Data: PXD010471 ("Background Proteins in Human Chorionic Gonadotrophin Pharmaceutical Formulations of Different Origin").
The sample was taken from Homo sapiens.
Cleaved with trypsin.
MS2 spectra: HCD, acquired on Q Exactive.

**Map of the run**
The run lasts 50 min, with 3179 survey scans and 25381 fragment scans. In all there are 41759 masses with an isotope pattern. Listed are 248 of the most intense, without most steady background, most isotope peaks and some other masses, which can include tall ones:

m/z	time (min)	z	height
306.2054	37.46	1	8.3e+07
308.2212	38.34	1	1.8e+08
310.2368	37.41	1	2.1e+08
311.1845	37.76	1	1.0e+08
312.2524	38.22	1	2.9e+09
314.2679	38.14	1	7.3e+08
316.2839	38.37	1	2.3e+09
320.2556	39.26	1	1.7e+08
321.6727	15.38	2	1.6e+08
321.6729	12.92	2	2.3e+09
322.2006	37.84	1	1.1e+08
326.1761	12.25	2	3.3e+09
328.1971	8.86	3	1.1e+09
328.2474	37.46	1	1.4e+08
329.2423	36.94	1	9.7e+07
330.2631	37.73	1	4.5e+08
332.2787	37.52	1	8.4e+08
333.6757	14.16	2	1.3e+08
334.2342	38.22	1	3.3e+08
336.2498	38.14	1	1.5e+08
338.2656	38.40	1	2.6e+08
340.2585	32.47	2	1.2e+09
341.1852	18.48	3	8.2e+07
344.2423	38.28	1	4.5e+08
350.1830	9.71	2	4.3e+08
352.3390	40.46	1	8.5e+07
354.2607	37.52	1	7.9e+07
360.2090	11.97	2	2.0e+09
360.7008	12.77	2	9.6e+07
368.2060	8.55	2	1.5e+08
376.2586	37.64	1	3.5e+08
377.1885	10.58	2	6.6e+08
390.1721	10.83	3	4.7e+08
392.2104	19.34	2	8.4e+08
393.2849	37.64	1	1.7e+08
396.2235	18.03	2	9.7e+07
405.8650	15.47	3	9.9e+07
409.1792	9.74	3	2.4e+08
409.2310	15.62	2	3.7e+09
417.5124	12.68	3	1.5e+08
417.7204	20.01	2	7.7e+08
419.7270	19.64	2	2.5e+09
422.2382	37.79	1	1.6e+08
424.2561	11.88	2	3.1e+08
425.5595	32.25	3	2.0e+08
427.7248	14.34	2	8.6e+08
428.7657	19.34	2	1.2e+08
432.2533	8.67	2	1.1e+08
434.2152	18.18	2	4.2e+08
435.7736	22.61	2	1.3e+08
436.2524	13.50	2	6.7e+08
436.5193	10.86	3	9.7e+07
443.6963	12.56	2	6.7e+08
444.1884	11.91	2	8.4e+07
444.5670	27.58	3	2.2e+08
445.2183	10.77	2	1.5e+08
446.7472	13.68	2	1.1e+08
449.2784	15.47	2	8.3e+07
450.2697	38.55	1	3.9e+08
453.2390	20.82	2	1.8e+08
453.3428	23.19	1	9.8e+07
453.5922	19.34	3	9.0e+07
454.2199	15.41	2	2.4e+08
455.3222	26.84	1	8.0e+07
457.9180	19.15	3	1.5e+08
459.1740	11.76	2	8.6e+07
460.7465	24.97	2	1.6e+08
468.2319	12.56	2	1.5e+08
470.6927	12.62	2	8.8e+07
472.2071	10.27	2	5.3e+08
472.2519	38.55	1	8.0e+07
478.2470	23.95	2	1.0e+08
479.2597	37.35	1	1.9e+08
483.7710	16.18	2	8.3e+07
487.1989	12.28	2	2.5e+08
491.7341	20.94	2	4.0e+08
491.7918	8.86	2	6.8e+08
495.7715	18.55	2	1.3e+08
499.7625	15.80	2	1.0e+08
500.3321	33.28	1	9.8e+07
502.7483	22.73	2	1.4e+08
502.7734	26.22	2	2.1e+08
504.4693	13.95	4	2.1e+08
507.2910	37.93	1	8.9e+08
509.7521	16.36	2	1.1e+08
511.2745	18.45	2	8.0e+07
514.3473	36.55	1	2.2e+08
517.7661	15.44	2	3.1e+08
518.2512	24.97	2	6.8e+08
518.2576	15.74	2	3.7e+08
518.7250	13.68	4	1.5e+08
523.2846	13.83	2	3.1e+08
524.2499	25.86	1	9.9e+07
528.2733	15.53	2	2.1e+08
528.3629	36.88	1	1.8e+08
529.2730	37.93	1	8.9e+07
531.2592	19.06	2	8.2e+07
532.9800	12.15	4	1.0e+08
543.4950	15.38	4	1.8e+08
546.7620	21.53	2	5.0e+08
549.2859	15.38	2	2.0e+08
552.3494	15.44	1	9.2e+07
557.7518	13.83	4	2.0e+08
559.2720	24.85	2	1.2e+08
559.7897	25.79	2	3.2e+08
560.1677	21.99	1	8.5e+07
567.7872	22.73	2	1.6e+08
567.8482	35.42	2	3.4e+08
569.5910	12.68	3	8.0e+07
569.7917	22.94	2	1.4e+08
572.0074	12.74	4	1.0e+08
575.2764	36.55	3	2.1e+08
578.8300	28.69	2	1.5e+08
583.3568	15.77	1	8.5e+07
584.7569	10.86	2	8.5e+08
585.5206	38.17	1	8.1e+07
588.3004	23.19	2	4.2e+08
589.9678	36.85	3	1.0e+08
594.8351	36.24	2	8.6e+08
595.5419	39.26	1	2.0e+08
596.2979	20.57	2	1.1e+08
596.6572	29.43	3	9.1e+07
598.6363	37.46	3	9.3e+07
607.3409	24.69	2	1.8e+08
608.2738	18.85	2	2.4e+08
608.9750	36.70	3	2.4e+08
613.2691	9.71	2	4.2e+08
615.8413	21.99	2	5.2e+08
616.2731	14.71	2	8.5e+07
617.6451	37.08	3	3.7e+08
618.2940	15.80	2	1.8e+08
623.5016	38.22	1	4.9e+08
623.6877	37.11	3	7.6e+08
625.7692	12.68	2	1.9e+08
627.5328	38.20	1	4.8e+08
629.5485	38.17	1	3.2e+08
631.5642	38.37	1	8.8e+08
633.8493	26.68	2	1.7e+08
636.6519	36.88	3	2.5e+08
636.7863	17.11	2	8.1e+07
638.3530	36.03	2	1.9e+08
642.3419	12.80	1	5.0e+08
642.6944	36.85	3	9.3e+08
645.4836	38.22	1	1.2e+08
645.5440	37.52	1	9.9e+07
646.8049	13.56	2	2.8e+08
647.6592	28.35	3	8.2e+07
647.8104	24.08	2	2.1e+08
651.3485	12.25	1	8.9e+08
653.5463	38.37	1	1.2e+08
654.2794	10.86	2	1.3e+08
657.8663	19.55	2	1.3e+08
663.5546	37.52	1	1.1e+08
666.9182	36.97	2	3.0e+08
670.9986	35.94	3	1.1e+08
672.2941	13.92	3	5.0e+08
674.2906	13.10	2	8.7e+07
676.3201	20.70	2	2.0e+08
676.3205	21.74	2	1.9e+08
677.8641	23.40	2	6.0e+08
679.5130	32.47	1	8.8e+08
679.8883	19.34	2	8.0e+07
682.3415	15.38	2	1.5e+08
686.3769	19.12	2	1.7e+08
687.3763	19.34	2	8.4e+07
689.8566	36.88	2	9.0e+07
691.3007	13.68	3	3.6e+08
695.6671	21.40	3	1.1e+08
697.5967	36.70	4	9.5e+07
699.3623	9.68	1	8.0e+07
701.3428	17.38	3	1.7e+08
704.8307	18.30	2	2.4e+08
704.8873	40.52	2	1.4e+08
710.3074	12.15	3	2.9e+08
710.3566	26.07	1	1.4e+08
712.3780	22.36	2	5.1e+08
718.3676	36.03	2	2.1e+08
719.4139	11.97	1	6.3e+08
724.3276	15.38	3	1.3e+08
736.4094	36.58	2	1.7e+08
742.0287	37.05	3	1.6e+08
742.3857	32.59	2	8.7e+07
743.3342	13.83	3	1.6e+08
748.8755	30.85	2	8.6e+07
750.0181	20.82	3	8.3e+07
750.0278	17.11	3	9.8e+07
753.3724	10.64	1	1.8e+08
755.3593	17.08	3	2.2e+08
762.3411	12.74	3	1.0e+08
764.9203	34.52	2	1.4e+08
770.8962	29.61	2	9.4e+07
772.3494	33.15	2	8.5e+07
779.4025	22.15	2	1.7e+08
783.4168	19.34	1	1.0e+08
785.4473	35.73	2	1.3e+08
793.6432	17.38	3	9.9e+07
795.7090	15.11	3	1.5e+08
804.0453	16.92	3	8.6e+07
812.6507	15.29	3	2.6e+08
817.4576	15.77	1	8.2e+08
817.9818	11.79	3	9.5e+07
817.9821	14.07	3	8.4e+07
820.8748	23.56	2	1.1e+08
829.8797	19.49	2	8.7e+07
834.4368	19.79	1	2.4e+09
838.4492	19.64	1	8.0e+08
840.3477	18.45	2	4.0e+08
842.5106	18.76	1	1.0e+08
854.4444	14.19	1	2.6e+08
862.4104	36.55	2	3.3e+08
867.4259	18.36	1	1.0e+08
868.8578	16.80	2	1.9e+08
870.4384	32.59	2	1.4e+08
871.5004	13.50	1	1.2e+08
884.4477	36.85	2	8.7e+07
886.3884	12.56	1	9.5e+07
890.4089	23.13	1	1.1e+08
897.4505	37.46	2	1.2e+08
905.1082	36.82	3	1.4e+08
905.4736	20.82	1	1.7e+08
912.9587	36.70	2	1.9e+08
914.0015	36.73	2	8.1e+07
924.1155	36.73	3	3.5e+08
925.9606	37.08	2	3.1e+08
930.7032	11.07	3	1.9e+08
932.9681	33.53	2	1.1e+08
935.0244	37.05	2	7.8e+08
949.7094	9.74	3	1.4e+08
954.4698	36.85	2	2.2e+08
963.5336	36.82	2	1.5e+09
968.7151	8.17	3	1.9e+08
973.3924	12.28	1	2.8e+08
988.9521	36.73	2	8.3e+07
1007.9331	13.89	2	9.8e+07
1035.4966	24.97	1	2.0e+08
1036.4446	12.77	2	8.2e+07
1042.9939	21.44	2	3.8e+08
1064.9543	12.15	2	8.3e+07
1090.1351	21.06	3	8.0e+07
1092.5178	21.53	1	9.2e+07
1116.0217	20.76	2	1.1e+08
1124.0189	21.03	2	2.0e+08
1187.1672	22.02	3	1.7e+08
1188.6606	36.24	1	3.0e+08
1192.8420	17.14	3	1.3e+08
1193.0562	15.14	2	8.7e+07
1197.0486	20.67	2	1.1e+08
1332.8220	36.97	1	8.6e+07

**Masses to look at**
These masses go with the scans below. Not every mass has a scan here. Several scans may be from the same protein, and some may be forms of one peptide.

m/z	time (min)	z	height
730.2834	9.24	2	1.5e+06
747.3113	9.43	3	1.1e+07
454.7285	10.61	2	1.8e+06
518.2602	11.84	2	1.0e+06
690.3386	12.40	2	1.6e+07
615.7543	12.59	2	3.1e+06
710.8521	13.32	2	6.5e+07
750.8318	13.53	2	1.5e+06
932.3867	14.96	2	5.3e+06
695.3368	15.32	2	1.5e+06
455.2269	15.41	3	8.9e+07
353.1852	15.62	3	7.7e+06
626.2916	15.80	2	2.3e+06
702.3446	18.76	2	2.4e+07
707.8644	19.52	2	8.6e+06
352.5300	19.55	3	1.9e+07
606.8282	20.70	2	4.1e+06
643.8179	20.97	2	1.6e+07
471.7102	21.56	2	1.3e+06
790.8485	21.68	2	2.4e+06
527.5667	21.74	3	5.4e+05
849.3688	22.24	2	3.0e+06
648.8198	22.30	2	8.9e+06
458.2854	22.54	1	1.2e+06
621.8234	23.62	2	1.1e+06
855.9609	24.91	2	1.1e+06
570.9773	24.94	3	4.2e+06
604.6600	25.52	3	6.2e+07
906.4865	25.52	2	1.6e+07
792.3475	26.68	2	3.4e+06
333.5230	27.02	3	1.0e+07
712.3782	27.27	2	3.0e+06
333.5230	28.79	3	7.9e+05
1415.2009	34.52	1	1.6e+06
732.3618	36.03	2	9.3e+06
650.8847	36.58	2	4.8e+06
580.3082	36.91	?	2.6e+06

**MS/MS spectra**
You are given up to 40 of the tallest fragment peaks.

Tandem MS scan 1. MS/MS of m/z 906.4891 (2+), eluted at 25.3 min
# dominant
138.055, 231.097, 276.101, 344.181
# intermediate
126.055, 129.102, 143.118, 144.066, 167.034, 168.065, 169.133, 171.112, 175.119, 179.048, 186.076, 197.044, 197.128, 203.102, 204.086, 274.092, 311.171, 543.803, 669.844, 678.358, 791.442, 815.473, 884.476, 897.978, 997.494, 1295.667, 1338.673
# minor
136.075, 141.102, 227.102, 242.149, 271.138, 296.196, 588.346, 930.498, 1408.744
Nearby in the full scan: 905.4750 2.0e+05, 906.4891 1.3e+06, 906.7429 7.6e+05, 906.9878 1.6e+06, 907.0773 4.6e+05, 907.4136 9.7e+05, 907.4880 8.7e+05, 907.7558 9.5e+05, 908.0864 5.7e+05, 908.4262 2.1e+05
Peak annotations:
ion	m/z
y1	175.119
a2	203.102
b2	231.097
internal IQ	242.149
b3	344.181
y9 2+	543.803
y5	588.346
y12-NH3 2+	669.844
y12 2+	678.358
y14 2+	791.442
y7	815.473
prec-NH3 2+	897.978
y8	930.498
b9	997.494
b12	1295.667
y12-NH3	1338.673
b13	1408.744
Proposed sequence: TELLPGDRDNLAIQTR, probability 99%

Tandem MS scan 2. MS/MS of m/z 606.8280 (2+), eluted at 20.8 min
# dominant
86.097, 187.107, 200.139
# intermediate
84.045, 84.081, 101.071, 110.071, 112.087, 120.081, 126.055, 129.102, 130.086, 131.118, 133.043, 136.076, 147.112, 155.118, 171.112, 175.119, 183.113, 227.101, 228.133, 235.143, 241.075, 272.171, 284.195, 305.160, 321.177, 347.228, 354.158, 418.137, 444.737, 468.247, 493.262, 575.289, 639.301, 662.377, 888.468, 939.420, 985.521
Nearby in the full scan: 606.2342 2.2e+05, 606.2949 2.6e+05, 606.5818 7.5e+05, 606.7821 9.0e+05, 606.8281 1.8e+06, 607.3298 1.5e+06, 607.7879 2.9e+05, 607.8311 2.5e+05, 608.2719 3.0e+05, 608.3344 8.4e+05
Peak annotations:
ion	m/z
imm(E-H2O)	84.045
imm(K-NH3)	84.081
imm(L/I)	86.097
y1-H2O	129.102
y1-NH3	130.086
y1	147.112
a2	200.139
internal PE	227.101
b2	228.133
y3	347.228
y8 2+	444.737
y9 2+	493.262
internal PPETVD	639.301
y6	662.377
y8	888.468
y9	985.521
Proposed sequence: NLPPETVDSLK, probability 99%

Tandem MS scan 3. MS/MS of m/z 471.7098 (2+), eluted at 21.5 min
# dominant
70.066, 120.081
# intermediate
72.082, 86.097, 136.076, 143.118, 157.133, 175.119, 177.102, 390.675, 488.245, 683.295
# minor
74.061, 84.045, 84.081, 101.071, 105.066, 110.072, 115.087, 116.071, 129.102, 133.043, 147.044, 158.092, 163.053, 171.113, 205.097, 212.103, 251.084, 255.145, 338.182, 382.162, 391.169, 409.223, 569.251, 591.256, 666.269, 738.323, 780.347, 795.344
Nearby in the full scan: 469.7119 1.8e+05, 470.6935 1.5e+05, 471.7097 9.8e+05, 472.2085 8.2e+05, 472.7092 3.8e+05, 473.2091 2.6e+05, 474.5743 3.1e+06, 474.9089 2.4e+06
Peak annotations:
ion	m/z
imm(P)	70.066
imm(E-H2O)	84.045
imm(F)	120.081
y1-NH3	158.092
y1	175.119
a2	177.102
b2	205.097
internal FC	251.084
y4	488.245
y5	591.256
y6	738.323
y7	795.344
Proposed sequence: FGFCPSER, probability 99%

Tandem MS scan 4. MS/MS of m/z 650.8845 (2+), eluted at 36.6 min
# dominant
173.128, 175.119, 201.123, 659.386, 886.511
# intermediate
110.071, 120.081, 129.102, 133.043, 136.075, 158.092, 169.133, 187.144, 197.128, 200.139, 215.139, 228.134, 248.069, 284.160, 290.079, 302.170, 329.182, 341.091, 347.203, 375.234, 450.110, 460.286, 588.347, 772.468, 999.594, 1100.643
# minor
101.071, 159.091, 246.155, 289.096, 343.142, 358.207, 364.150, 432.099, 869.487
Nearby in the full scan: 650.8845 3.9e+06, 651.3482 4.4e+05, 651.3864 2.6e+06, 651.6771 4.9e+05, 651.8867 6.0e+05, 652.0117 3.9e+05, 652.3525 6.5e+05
Peak annotations:
ion	m/z
imm(Q)	101.071
y1-NH3	158.092
a2	173.128
y1	175.119
internal LT-CO	187.144
internal LT-H2O	197.128
internal LN-CO	200.139
b2	201.123
internal LT	215.139
internal LN	228.134
y2	246.155
b3-H2O	284.160
b3	302.170
internal TLN	329.182
y3	347.203
y4	460.286
y5	588.347
y6	659.386
y7	772.468
y8-NH3	869.487
y8	886.511
y9	999.594
y10	1100.643
Proposed sequence: SLTLNLAQLTAR, probability 99%

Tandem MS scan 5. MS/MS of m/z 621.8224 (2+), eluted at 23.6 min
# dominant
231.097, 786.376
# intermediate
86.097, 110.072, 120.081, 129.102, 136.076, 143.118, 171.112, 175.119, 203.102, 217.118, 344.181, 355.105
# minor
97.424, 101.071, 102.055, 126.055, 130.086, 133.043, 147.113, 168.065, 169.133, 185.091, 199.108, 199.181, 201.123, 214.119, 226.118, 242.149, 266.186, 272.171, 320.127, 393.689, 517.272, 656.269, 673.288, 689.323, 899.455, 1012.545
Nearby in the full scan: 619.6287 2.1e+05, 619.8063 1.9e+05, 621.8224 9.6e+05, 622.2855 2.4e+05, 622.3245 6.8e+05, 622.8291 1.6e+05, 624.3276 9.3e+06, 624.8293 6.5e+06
Compared with scan 1, this peptide measures about 569.33 Da lighter. The peaks in common include that scan's b2 and b3. Shifted by that mass, divided by the ion's charge: that scan's y12 2+ to 393.689 (y7 2+ here).
Peak annotations:
ion	m/z
imm(L/I)	86.097
imm(E)	102.055
a2	203.102
b2	231.097
b3	344.181
y7 2+	393.689
y4	517.272
y6	689.323
y7	786.376
y8	899.455
y9	1012.545
Proposed sequence: TELLPGDRDNL, probability 99%

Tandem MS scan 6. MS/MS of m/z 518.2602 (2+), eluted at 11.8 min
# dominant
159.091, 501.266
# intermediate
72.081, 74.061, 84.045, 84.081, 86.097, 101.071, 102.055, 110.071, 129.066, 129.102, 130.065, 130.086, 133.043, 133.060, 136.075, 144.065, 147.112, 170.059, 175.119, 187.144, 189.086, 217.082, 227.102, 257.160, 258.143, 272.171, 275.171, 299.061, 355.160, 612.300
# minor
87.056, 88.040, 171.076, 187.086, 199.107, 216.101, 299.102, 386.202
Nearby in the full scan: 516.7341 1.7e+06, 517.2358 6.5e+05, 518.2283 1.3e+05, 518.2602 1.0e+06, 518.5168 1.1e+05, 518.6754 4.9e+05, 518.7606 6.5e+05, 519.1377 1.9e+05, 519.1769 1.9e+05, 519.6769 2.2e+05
Peak annotations:
ion	m/z
imm(V)	72.081
imm(T)	74.061
imm(Q-NH3)	84.045
imm(K-NH3)	84.081
imm(N)	87.056
imm(D)	88.040
imm(Q)	101.071
y1	133.060
Proposed sequence: KMTVTDQVN, probability 40%

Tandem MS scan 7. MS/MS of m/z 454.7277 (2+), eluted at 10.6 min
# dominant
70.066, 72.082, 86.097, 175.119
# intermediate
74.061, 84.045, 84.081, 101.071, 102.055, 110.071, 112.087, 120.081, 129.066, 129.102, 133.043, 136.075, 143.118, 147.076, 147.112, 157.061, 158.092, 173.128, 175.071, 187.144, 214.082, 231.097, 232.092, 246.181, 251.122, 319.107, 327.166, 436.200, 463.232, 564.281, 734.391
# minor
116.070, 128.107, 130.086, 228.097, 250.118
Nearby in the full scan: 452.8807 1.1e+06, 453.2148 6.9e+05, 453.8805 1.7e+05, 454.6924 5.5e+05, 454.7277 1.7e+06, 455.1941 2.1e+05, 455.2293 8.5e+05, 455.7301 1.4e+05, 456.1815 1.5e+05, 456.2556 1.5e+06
Peak annotations:
ion	m/z
imm(V)	72.082
imm(T)	74.061
imm(K-NH3)	84.081
imm(L/I)	86.097
y1-H2O	129.102
y1-NH3	130.086
imm(C(cam))	133.043
a2	147.076
y1	147.112
b2-H2O	157.061
b2	175.071
b3-H2O	214.082
b3	232.092
y2	246.181
internal TGC[+57.0215]	319.107
b4-H2O	327.166
y4	463.232
y5	564.281
y7	734.391
Proposed sequence: SSGITGC[+57.0215]VK, probability 99%

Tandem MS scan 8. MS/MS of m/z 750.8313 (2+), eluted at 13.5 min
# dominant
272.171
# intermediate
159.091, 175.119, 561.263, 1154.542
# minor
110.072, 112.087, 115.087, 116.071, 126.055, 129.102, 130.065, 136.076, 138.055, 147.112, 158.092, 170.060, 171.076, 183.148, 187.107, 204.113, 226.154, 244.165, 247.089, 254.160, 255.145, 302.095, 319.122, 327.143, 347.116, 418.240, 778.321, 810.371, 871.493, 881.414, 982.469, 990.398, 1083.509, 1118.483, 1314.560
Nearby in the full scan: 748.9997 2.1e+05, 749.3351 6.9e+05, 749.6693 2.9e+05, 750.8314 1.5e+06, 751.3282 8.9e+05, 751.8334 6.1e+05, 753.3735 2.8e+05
Peak annotations:
ion	m/z
imm(R-NH3)	112.087
y1-H2O	129.102
imm(Y)	136.076
y1	147.112
imm(W)	159.091
a2	319.122
b2	347.116
y3	418.240
y6	810.371
y7	881.414
y8	982.469
y9	1083.509
y10	1154.542
y11	1314.560
Proposed sequence: WC[+57.0215]ATTANYDRDK, probability 99%

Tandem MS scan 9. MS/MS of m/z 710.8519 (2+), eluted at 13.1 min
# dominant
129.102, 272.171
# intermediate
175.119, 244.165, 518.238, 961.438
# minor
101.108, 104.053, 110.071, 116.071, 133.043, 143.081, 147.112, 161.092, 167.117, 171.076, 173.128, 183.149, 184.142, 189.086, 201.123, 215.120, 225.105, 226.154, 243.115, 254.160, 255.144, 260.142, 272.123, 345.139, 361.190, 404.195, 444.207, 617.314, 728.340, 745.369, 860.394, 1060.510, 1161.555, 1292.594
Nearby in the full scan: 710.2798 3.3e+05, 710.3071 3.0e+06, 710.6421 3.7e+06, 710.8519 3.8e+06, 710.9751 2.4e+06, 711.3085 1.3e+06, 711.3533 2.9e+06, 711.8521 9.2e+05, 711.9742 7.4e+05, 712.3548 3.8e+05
Peak annotations:
ion	m/z
a1	101.108
imm(M)	104.053
y1-H2O	129.102
imm(C(cam))	133.043
y1	147.112
y2-H2O	226.154
b2-NH3	243.115
y2	244.165
b2	260.142
internal TDQ	345.139
b3	361.190
y3	404.195
internal VTDQ	444.207
y4	518.238
y6-NH3	728.340
y6	745.369
y7	860.394
y8	961.438
y9	1060.510
y10	1161.555
y11	1292.594
Proposed sequence: KMTVTDQVNC[+57.0215]PK, probability 99%

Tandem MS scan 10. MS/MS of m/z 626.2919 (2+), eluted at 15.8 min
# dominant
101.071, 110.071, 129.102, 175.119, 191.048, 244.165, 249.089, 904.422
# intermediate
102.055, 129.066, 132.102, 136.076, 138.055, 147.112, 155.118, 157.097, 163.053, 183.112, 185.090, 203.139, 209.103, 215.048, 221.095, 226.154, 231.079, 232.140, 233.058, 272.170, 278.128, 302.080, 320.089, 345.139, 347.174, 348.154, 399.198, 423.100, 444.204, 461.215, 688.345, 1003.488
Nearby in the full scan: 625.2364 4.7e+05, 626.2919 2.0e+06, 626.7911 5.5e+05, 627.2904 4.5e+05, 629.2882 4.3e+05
Peak annotations:
ion	m/z
imm(Q)	101.071
y1-H2O	129.102
y1	147.112
b2-CH4SO	185.090
a2	221.095
y2-H2O	226.154
b2-H2O	231.079
y2	244.165
b2	249.089
internal TDQ	345.139
y3	347.174
b3	348.154
y8-NH3 2+	444.204
y4	461.215
y6	688.345
y8	904.422
y9	1003.488
Proposed sequence: M[+15.9949]TVTDQVNCPK, probability 99%

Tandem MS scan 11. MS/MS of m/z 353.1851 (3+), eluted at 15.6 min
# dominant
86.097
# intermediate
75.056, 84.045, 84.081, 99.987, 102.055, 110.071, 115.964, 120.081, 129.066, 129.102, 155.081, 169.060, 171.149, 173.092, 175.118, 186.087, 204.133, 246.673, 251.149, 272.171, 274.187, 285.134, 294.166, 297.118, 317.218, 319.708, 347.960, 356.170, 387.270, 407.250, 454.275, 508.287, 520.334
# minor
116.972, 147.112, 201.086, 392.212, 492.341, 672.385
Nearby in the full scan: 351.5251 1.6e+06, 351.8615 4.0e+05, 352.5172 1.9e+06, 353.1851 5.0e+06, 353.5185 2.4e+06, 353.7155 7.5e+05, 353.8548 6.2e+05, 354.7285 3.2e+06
Peak annotations:
ion	m/z
imm(E-H2O)	84.045
imm(K-NH3)	84.081
imm(L/I)	86.097
imm(E)	102.055
imm(H)	110.071
imm(F)	120.081
y1-H2O	129.102
y1	147.112
a2	173.092
b2	201.086
y2	204.133
y3	317.218
internal AFH	356.170
y7-NH3 2+	392.212
y4	454.275
y6	672.385
Proposed sequence: AEGQAFHLGK, probability 90%

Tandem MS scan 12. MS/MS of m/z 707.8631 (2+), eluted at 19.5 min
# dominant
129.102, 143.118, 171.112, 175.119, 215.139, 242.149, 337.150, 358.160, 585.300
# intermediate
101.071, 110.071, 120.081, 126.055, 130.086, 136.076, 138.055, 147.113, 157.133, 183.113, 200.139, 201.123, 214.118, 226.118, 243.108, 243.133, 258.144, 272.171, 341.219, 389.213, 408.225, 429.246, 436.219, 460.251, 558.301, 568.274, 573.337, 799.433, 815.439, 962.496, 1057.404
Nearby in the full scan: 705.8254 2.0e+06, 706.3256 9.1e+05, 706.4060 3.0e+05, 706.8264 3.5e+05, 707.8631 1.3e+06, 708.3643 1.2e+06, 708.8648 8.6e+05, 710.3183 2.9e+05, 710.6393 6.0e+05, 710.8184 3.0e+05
Peak annotations:
ion	m/z
imm(Q)	101.071
y1-H2O	129.102
y1-NH3	130.086
y1	147.113
a2	215.139
b2	243.133
y2-NH3	258.144
b3	358.160
y3	389.213
y7 2+	408.225
y4	460.251
y5	573.337
y7	815.439
Proposed sequence: LEDLENQLANQK, probability 99%

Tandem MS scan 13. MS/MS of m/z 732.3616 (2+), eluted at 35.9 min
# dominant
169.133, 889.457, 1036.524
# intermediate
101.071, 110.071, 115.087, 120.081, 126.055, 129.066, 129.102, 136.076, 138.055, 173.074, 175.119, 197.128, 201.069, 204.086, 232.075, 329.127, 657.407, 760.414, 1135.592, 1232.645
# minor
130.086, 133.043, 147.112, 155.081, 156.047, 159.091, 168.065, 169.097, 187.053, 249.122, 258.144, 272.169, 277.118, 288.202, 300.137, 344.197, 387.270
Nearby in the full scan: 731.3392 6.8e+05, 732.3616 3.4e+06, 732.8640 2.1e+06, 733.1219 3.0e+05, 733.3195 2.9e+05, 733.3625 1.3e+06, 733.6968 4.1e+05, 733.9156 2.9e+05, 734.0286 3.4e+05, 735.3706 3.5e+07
Peak annotations:
ion	m/z
a2	101.071
imm(F)	120.081
b2	129.066
internal PV-CO	169.133
internal CP-CO	173.074
y1	175.119
internal PV	197.128
internal CP	201.069
b3	232.075
internal FE-CO	249.122
internal FE	277.118
y2	288.202
internal CPV	300.137
b4	329.127
internal PVF	344.197
y3	387.270
y6	657.407
y7	760.414
y8	889.457
y9	1036.524
y10	1135.592
y11	1232.645
Proposed sequence: GACPVFECGNVVLR, probability 99%

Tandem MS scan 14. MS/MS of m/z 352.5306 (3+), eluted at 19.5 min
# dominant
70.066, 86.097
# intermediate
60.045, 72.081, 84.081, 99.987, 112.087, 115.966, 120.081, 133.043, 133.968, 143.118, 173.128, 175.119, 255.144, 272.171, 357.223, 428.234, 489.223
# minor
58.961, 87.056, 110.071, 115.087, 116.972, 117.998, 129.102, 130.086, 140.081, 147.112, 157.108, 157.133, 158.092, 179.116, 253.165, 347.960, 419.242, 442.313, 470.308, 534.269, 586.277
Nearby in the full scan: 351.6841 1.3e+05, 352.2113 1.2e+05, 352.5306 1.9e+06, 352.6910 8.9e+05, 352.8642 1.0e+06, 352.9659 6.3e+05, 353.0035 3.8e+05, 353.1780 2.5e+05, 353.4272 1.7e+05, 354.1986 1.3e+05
Peak annotations:
ion	m/z
a1	60.045
imm(P)	70.066
imm(L/I)	86.097
imm(R-NH3)	112.087
imm(C(cam))	133.043
y1-H2O	157.108
y1-NH3	158.092
y1	175.119
b3 2+	179.116
b3	357.223
y4	489.223
Proposed sequence: SRLPLGPC[+57.0215]R, probability 75%

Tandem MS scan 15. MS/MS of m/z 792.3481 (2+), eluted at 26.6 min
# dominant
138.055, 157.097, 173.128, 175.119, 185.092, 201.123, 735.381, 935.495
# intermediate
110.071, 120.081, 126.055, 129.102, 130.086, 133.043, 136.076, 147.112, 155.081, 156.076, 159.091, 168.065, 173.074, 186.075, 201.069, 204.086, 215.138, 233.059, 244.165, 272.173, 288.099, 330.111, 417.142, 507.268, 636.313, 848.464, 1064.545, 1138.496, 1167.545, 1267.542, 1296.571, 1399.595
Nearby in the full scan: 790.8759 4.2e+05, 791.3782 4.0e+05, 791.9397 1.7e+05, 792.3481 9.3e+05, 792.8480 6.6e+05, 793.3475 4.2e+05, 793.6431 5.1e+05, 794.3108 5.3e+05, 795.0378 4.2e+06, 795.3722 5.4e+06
Peak annotations:
ion	m/z
imm(F)	120.081
a2	157.097
internal PC-CO	173.074
internal SL-CO	173.128
y1	175.119
b2	185.092
internal PC	201.069
internal SL	201.123
internal CE	233.059
b3	288.099
internal PCE	330.111
b4	417.142
y4	507.268
y5	636.313
y6	735.381
y7	848.464
y8	935.495
y9	1064.545
y10	1167.545
y11	1296.571
y12	1399.595
Proposed sequence: SPCECESLVEFQGR, probability 99%

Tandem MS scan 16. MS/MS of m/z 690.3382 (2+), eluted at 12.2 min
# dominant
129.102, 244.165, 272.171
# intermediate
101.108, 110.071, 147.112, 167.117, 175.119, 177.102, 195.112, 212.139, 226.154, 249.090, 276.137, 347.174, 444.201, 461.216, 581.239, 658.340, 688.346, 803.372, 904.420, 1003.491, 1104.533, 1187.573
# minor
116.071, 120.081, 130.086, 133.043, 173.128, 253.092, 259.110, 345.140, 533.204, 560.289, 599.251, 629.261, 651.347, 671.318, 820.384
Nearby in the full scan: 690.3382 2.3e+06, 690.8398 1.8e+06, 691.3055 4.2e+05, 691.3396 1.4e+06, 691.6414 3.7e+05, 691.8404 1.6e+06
Compared with scan 10, the neutral mass is about 128.09 Da heavier. Recurring here: scan 10's y1, y2, y3, y4, y6, y8 and y9.
Peak annotations:
ion	m/z
a1	101.108
y1-H2O	129.102
y1-NH3	130.086
y1	147.112
b2-CH4SO	212.139
y2-H2O	226.154
y2	244.165
internal M[+15.9949]T	249.090
b2-NH3	259.110
b2	276.137
internal TDQ	345.140
y3	347.174
y8-NH3 2+	444.201
y4	461.216
y5	560.289
prec-CH4SO 2+	658.340
y6-NH3	671.318
y6	688.346
y7	803.372
b7	820.384
y8	904.420
y9	1003.491
y10	1104.533
y11-CH4SO	1187.573
Proposed sequence: KM[+15.9949]TVTDQVNCPK, probability 99%

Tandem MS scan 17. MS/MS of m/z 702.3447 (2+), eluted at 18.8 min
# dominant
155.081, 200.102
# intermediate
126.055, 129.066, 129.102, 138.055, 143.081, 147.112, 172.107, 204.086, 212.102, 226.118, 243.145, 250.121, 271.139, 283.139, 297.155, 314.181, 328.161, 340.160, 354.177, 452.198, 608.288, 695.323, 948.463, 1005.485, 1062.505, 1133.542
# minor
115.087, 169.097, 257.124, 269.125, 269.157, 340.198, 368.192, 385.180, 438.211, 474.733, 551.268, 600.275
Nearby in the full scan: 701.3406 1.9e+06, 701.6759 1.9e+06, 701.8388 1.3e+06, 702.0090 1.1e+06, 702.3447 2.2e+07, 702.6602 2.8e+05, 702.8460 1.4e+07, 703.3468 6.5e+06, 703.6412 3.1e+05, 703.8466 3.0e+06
Peak annotations:
ion	m/z
internal AA-CO	115.087
b2	129.066
y1-H2O	129.102
internal AA	143.081
y1	147.112
internal GP	155.081
a3	172.107
b3	200.102
internal GGP	212.102
a4	243.145
y2	250.121
internal AAGG	257.124
internal GGPG	269.125
b4	271.139
internal AGGP	283.139
b7-H2O	438.211
y4	452.198
y10 2+	474.733
y5	551.268
y6	608.288
y7	695.323
y10	948.463
y11	1005.485
y12	1062.505
y13	1133.542
Proposed sequence: AGAAAGGPGVSGVCVCK, probability 99%

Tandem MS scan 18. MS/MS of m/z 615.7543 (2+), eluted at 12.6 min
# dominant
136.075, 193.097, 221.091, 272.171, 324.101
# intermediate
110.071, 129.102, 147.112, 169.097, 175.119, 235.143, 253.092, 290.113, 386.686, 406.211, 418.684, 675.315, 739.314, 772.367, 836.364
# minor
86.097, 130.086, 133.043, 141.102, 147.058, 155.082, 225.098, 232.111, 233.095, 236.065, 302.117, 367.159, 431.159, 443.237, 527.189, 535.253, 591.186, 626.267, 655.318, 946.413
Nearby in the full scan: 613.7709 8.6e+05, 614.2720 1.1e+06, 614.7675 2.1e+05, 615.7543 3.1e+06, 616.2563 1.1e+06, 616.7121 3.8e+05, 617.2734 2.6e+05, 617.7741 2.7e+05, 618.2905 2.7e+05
Peak annotations:
ion	m/z
y1-H2O	129.102
y1-NH3	130.086
imm(C(cam))	133.043
imm(Y)	136.075
y1	147.112
internal PGM[+15.9949]	302.117
b2	324.101
y7-CH4SO 2+	386.686
y3	406.211
y7 2+	418.684
internal PGM[+15.9949]E	431.159
y4	535.253
internal PGM[+15.9949]EC[+57.0215]	591.186
y6-CH4SO	675.315
y6	739.314
y7-CH4SO	772.367
y7	836.364
Proposed sequence: YC[+57.0215]APGM[+15.9949]EC[+57.0215]VK, probability 65% or YC[+57.0215]AP[+15.9949]GMEC[+57.0215]VK, probability 35%
The site of the modification is ambiguous.

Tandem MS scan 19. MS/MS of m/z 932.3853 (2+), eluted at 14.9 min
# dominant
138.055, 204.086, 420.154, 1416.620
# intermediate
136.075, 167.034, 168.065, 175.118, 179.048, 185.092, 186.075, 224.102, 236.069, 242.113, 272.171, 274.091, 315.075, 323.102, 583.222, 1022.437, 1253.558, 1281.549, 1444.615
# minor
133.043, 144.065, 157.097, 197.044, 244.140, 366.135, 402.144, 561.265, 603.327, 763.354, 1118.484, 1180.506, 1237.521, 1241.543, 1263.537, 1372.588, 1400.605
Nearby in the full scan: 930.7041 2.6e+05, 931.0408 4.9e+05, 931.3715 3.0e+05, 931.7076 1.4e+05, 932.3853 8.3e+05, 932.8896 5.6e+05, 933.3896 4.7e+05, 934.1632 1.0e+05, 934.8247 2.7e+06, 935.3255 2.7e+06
Peak annotations:
ion	m/z
imm(C(cam))	133.043
imm(Y)	136.075
internal PS-CO	157.097
y1	179.048
internal PS	185.092
internal PSG-H2O	224.102
y2	236.069
internal PSG	242.113
b2	244.140
y3	323.102
y4-H2O	402.144
y4	420.154
y5	583.222
b5	603.327
b6	763.354
b9	1022.437
b11	1180.506
a12	1253.558
b12-H2O	1263.537
b12	1281.549
a13	1416.620
b13	1444.615
Proposed sequence: SRYPVC[+57.0215]GSDGTTYPSGC[+57.0215], probability 99%

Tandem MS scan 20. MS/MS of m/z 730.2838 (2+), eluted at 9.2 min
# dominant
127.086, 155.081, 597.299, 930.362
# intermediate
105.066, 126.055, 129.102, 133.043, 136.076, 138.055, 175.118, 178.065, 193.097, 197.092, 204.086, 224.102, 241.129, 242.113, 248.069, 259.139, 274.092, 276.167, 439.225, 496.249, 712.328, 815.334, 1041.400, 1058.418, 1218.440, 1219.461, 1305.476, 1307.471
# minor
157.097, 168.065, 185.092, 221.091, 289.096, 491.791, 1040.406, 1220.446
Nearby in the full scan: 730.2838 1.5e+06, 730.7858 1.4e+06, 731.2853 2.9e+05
Peak annotations:
ion	m/z
imm(C(cam))	133.043
imm(Y)	136.076
a2	157.097
y1	175.118
b2	185.092
y2-NH3	259.139
y2	276.167
y3	439.225
y4	496.249
y5	597.299
y6	712.328
Proposed sequence: PSC[+57.0215]QDC[+57.0215]DTGYTR, probability 99%

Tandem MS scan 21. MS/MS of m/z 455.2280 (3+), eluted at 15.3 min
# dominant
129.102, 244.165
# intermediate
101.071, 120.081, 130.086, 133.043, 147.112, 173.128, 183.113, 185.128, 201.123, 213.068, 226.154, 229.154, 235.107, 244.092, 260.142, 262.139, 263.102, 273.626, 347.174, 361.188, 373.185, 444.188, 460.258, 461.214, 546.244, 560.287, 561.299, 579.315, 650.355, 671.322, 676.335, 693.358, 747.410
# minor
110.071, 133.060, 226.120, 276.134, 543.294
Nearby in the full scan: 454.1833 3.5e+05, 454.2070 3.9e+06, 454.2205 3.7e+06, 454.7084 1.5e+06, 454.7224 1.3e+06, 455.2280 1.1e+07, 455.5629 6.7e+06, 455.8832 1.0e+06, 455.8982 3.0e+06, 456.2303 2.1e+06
Relative to scan 9, the neutral mass is about 57.03 Da lighter. Shared peaks include that scan's b2, b3, y1 and y2. Moved by the same mass: that scan's y3 to 347.174, y4 to 461.214.
Peak annotations:
ion	m/z
imm(Q)	101.071
y1-H2O	129.102
y1-NH3	130.086
y1	147.112
internal TV-CO	173.128
internal TV-H2O	183.113
internal TV	201.123
y2-H2O	226.154
internal DQ	244.092
y2	244.165
b2	260.142
y3	347.174
b3	361.188
y4-NH3	444.188
b4	460.258
y4	461.214
b5-H2O	543.294
y5	560.287
b5	561.299
y6-NH3	671.322
b6	676.335
Proposed sequence: KMTVTDQVNCPK, probability 99%

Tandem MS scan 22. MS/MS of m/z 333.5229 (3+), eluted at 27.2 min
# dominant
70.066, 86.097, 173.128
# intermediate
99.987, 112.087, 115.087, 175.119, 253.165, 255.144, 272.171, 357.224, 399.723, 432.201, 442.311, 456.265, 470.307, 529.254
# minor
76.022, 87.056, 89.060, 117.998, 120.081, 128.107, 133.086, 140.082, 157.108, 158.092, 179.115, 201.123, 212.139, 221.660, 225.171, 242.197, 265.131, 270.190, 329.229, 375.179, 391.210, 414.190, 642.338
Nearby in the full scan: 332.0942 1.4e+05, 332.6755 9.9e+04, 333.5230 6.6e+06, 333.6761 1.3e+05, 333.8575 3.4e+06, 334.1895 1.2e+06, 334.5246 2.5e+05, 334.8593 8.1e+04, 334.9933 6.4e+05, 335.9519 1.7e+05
Peak annotations:
ion	m/z
imm(P)	70.066
imm(L/I)	86.097
imm(R-NH3)	112.087
y1-H2O	157.108
y1-NH3	158.092
y1	175.119
b3 2+	179.115
internal RL-CO	242.197
internal RL	270.190
a3	329.229
b3	357.224
y3	375.179
y4-H2O	414.190
y4	432.201
y8 2+	456.265
y6	642.338
Proposed sequence: SRLPLGPCR, probability 65% or SRLLPGPCR, probability 20% or SRLPLGCPR, probability 5%
These differ by one swap of neighbours.

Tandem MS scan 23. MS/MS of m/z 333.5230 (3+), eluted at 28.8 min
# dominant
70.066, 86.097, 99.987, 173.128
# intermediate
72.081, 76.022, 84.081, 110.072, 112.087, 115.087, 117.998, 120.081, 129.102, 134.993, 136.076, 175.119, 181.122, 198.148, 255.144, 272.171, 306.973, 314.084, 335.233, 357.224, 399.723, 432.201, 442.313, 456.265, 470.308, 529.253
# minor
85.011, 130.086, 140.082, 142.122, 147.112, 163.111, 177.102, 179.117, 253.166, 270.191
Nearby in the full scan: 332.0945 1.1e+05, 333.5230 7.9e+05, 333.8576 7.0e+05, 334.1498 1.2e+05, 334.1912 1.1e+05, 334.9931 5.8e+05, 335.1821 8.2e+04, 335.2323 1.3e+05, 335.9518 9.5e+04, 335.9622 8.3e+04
Peak annotations:
ion	m/z
imm(P)	70.066
imm(L/I)	86.097
imm(R-NH3)	112.087
y1	175.119
b3 2+	179.117
b3	357.224
y4	432.201
y8 2+	456.265
Proposed sequence: SRLPLGPCR, probability 50% or ISC[+57.0215]RPLPR, probability 5%
Another sequence also explains some of the peaks.

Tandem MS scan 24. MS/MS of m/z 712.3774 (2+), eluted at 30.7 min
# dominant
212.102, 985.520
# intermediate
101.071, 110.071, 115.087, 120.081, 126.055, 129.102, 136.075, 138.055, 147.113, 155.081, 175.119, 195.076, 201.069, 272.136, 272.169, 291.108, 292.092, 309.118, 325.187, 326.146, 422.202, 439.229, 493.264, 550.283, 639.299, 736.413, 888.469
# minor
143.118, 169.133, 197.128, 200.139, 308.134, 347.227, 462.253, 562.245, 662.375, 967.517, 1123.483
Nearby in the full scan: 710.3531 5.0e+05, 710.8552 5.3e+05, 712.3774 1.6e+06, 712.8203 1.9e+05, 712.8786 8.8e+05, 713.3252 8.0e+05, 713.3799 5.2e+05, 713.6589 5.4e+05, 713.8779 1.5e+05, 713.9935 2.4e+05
Against scan 2, the neutral mass is about 211.10 Da heavier. The peaks in common include scan 2's y1, y3, y6, y8, y9 and y9 2+. Shifted by that mass: scan 2's b2 to 439.229 (b4 here).
Peak annotations:
ion	m/z
y1-H2O	129.102
y1	147.113
b2-NH3	195.076
b2	212.102
b3-H2O	308.134
b3-NH3	309.118
internal PNL	325.187
b3	326.146
y3	347.227
b4-NH3	422.202
b4	439.229
y4	462.253
y9 2+	493.264
internal PPETVD	639.299
y6	662.375
y8	888.469
y9-H2O	967.517
y9	985.520
Proposed sequence: NPNLPPETVDSLK, probability 99%

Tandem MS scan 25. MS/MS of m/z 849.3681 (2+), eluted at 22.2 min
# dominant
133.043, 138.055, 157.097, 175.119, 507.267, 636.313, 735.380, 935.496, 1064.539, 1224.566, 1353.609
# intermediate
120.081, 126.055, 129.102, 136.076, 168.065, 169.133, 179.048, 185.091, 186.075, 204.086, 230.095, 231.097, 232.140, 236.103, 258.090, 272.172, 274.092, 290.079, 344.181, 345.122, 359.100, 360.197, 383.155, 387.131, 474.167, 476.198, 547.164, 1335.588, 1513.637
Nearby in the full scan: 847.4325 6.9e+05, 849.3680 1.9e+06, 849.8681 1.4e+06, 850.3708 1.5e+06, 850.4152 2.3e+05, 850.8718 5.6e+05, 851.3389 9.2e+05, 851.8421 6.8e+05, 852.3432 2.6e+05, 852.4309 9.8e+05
Relative to scan 15, the neutral mass is about 114.04 Da heavier. Recurring here: scan 15's b2, y1, y4, y5, y6, y8 and y9. Shifted by that mass: that scan's y12 to 1513.637.
Peak annotations:
ion	m/z
imm(F)	120.081
imm(C(cam))	133.043
a2	157.097
y1	175.119
b2	185.091
internal PC[+57.0215]-CO	230.095
y2	232.140
internal PC[+57.0215]	258.090
internal C[+57.0215]E	290.079
b3	345.122
y3	360.197
internal PC[+57.0215]E	387.131
b4	474.167
y4	507.267
internal PC[+57.0215]EC[+57.0215]	547.164
y5	636.313
y6	735.380
y8	935.496
y9	1064.539
y10	1224.566
y11-H2O	1335.588
y11	1353.609
y12	1513.637
Proposed sequence: SPC[+57.0215]EC[+57.0215]ESLVEFQGR, probability 99%

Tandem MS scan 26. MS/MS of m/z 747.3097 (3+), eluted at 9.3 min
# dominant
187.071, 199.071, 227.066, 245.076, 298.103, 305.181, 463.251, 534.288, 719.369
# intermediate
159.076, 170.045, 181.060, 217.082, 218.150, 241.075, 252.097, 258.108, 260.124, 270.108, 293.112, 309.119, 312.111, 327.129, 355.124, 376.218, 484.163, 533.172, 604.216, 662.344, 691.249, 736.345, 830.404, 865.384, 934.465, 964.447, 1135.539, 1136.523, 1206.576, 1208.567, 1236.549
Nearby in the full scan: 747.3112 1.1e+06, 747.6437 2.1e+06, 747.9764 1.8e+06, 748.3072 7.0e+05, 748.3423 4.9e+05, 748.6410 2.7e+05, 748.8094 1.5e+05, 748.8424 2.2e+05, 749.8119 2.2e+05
Peak annotations:
ion	m/z
internal AS	159.076
internal DA	187.071
a2	217.082
y2	218.150
b2-H2O	227.066
internal CH	241.075
b2	245.076
internal AGE	258.108
internal EY	293.112
b3-H2O	298.103
y3	305.181
internal CHA	312.111
b4-H2O	355.124
y4	376.218
y5	463.251
b5-H2O	484.163
y6	534.288
y7	662.344
y8	719.369
y9-NH3	830.404
y10	934.465
y12	1135.539
y13	1206.576
Proposed sequence: EDAGEYECHASNSQGQASASAK, probability 99%

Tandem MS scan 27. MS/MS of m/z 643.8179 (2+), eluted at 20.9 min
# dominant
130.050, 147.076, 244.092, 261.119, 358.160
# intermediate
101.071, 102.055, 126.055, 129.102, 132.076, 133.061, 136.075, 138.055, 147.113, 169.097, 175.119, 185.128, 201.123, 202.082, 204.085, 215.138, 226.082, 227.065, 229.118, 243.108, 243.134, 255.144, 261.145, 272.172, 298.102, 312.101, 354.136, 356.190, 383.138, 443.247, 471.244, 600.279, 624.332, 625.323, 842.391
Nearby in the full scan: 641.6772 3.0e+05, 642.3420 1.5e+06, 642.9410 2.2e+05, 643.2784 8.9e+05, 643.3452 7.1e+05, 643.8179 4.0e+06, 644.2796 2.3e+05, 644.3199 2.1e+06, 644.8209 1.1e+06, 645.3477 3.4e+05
Compared with scan 12, the neutral mass is about 128.09 Da lighter. Recurring here: scan 12's b2 and b3. Moved by the same mass: that scan's y3 to 261.119 (y2 here).
Peak annotations:
ion	m/z
imm(Q)	101.071
imm(E)	102.055
y1-NH3	130.050
y1	147.076
internal LA	185.128
internal DL-CO	201.123
a2	215.138
internal DL	229.118
y2-H2O	243.108
b2	243.134
y2-NH3	244.092
y2	261.119
internal NQL	356.190
b3	358.160
a4	443.247
b4	471.244
b7	842.391
Proposed sequence: LEDLENQLANQ, probability 99%

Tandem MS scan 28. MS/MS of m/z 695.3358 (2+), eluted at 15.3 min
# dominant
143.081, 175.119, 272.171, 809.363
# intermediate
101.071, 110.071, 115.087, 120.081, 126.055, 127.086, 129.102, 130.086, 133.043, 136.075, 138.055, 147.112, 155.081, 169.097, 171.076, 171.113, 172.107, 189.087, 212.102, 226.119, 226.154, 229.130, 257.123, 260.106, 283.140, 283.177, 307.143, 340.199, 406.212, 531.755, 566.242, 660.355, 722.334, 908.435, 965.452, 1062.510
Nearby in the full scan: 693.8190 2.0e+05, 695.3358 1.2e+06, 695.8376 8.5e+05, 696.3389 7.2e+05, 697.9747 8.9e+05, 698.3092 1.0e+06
Peak annotations:
ion	m/z
a2	115.087
y1-H2O	129.102
y1-NH3	130.086
imm(C(cam))	133.043
b2	143.081
y1	147.112
internal GGP	212.102
internal AAGG	257.123
internal AGGP	283.140
y2	307.143
y3	406.212
y10 2+	531.755
y4	566.242
y6	722.334
y7	809.363
y8	908.435
y9	965.452
y10	1062.510
Proposed sequence: AAAGGPGVSGVC[+57.0215]VC[+57.0215]K, probability 99%

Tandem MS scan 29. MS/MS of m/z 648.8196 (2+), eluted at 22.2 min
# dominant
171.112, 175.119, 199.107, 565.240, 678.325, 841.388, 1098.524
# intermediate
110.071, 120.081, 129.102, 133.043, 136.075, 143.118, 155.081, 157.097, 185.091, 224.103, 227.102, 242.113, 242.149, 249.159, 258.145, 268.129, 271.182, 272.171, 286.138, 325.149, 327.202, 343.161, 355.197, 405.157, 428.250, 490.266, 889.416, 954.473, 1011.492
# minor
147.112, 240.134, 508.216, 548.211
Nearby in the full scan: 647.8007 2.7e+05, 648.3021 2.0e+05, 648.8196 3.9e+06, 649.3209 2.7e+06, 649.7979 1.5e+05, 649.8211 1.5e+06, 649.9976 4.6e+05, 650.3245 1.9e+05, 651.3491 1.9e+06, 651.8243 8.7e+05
Peak annotations:
ion	m/z
imm(Y)	136.075
internal PS-CO	157.097
a2	171.112
y1	175.119
internal PS	185.091
b2	199.107
internal PSG-H2O	224.103
internal PSG	242.113
a3	258.145
b3-H2O	268.129
b3	286.138
b4-H2O	325.149
b4	343.161
internal PSGL	355.197
y4	508.216
y5-NH3	548.211
y5	565.240
y6	678.325
y7	841.388
y8	954.473
y9	1011.492
y10	1098.524
Proposed sequence: TPSGLYLGTCER, probability 99%

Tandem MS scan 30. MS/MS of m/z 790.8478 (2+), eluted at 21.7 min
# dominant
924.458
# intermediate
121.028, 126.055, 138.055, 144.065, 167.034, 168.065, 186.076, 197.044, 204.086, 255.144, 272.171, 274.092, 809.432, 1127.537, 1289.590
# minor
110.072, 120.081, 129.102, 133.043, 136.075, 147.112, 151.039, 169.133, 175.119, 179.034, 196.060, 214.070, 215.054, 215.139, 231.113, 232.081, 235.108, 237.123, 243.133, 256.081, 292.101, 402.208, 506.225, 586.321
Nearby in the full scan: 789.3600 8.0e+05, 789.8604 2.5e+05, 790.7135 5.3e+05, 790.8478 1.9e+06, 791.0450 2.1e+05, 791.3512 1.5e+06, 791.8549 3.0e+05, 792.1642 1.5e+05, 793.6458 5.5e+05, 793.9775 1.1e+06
Peak annotations:
ion	m/z
imm(F)	120.081
oxonium HexNAc fragment	138.055
oxonium HexNAc fragment	144.065
oxonium HexNAc-2H2O	168.065
y1	175.119
oxonium HexNAc-H2O	186.076
oxonium HexNAc	204.086
a2	235.108
y2-NH3	255.144
y2	272.171
oxonium NeuAc-H2O	274.092
oxonium NeuAc	292.101
y3-NH3	402.208
b5	506.225
y7	809.432
Y0	924.458
Y1	1127.537
Proposed sequence: DFT[+656.2276]AAFPR, probability 90%

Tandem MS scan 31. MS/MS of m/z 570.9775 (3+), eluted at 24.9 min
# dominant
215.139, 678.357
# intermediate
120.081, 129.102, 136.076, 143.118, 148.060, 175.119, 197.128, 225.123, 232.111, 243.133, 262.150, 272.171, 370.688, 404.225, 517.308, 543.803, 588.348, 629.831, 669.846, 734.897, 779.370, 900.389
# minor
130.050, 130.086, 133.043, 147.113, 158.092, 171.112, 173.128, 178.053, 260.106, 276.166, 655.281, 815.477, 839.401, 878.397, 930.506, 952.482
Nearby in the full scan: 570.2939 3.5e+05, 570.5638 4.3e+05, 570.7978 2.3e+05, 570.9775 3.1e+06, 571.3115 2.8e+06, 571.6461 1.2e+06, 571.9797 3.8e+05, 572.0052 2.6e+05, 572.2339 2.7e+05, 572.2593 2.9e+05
Relative to scan 1, the neutral mass is about 101.05 Da lighter. The peaks in common include that scan's y1, y5, y7, y8, y9 2+ and y12 2+. Moved by the same mass: that scan's b3 to 243.133 (b2 here).
Peak annotations:
ion	m/z
y1-NH3	158.092
y1	175.119
a2	215.139
b2-H2O	225.123
b2	243.133
y2	276.166
y3	404.225
y4	517.308
y9 2+	543.803
y5	588.348
y11 2+	629.831
internal PGDRDN	655.281
y12-NH3 2+	669.846
y12 2+	678.357
y13 2+	734.897
y7	815.477
y8	930.506
Proposed sequence: ELLPGDRDNLAIQTR, probability 99%

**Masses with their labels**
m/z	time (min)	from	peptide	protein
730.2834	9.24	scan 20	PSC[+57.0215]QDC[+57.0215]DTGYTR	HSPG2
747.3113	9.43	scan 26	EDAGEYECHASNSQGQASASAK	IGFBP7
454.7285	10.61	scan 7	SSGITGC[+57.0215]VK	HSPG2
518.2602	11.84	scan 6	KMTVTDQVN (only a guess)	APOD, if the peptide is right
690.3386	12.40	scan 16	KM[+15.9949]TVTDQVNCPK	APOD
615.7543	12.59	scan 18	YC[+57.0215]APGM[+15.9949]EC[+57.0215]VK (site uncertain)	IGFBP7
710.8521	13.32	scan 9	KMTVTDQVNC[+57.0215]PK	APOD
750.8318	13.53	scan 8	WC[+57.0215]ATTANYDRDK	MMP9
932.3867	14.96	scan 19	SRYPVC[+57.0215]GSDGTTYPSGC[+57.0215]	IGFBP7
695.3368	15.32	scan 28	AAAGGPGVSGVC[+57.0215]VC[+57.0215]K	IGFBP7
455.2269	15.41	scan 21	KMTVTDQVNCPK	APOD
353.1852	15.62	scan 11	AEGQAFHLGK	APOD
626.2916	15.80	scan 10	M[+15.9949]TVTDQVNCPK	APOD
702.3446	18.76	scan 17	AGAAAGGPGVSGVCVCK	IGFBP7
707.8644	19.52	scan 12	LEDLENQLANQK	MATN4
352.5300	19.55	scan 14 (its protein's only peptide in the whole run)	SRLPLGPC[+57.0215]R (uncertain)	SLC22A2, if the peptide is right (rests on one peptide)
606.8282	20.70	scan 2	NLPPETVDSLK	APOD
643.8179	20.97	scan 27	LEDLENQLANQ	MATN4
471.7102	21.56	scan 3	FGFCPSER	MMP9
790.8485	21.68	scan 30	DFT[+656.2276]AAFPR	HAVCR2
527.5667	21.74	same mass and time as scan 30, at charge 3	DFT[+656.2276]AAFPR	HAVCR2
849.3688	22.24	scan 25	SPC[+57.0215]EC[+57.0215]ESLVEFQGR	MATN4
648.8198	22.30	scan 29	TPSGLYLGTCER	HSPG2
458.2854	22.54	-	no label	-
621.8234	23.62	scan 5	TELLPGDRDNL	IGFBP7
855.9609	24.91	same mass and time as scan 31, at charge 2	ELLPGDRDNLAIQTR	IGFBP7
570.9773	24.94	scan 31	ELLPGDRDNLAIQTR	IGFBP7
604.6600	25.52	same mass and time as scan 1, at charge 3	TELLPGDRDNLAIQTR	IGFBP7
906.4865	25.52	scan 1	TELLPGDRDNLAIQTR	IGFBP7
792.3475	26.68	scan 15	SPCECESLVEFQGR	MATN4
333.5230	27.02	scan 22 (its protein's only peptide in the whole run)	SRLPLGPCR (uncertain)	SLC22A2, if the peptide is right (rests on one peptide)
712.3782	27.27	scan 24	NPNLPPETVDSLK	APOD
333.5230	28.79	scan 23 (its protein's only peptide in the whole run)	SRLPLGPCR (uncertain)	SLC22A2, if the peptide is right (rests on one peptide)
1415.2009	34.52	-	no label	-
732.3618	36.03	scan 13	GACPVFECGNVVLR	HAVCR2
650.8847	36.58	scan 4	SLTLNLAQLTAR	MATN4
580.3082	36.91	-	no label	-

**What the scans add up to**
- Scans 1, 5, 17, 18, 19, 26, 28 and 31: 8 peptides of Insulin-like growth factor-binding protein 7 (IGFBP7, Q16270). These scans cover residues 80-89, 98-131, 206-221 and 241-262 of its 282 residues.
- Scans 2, 9, 10, 11, 16, 21 and 24: 5 peptides of Apolipoprotein D (APOD, P05090). These scans cover residues 18-27, 152-164 and 176-187 of its 189 residues. Scan 6 may belong here too.
- Scans 3 and 8: 2 peptides of Matrix metalloproteinase-9 (MMP9, P14780). These scans cover residues 268-275 and 313-324 of its 707 residues.
- Scans 4, 12, 15, 25 and 27: 4 peptides of Matrilin-4 (MATN4, O95460). These scans cover residues 579-592 and 599-622 of its 622 residues.
- Scans 7, 20 and 29: 3 peptides of Basement membrane-specific heparan sulfate proteoglycan core protein (HSPG2, P98160). These scans cover residues 1135-1158 and 4349-4357 of its 4391 residues.
- Scans 13 and 30: 2 peptides of Hepatitis A virus cellular receptor 2 (HAVCR2, Q8TDQ0). These scans cover residues 56-69 and 143-150 of its 301 residues.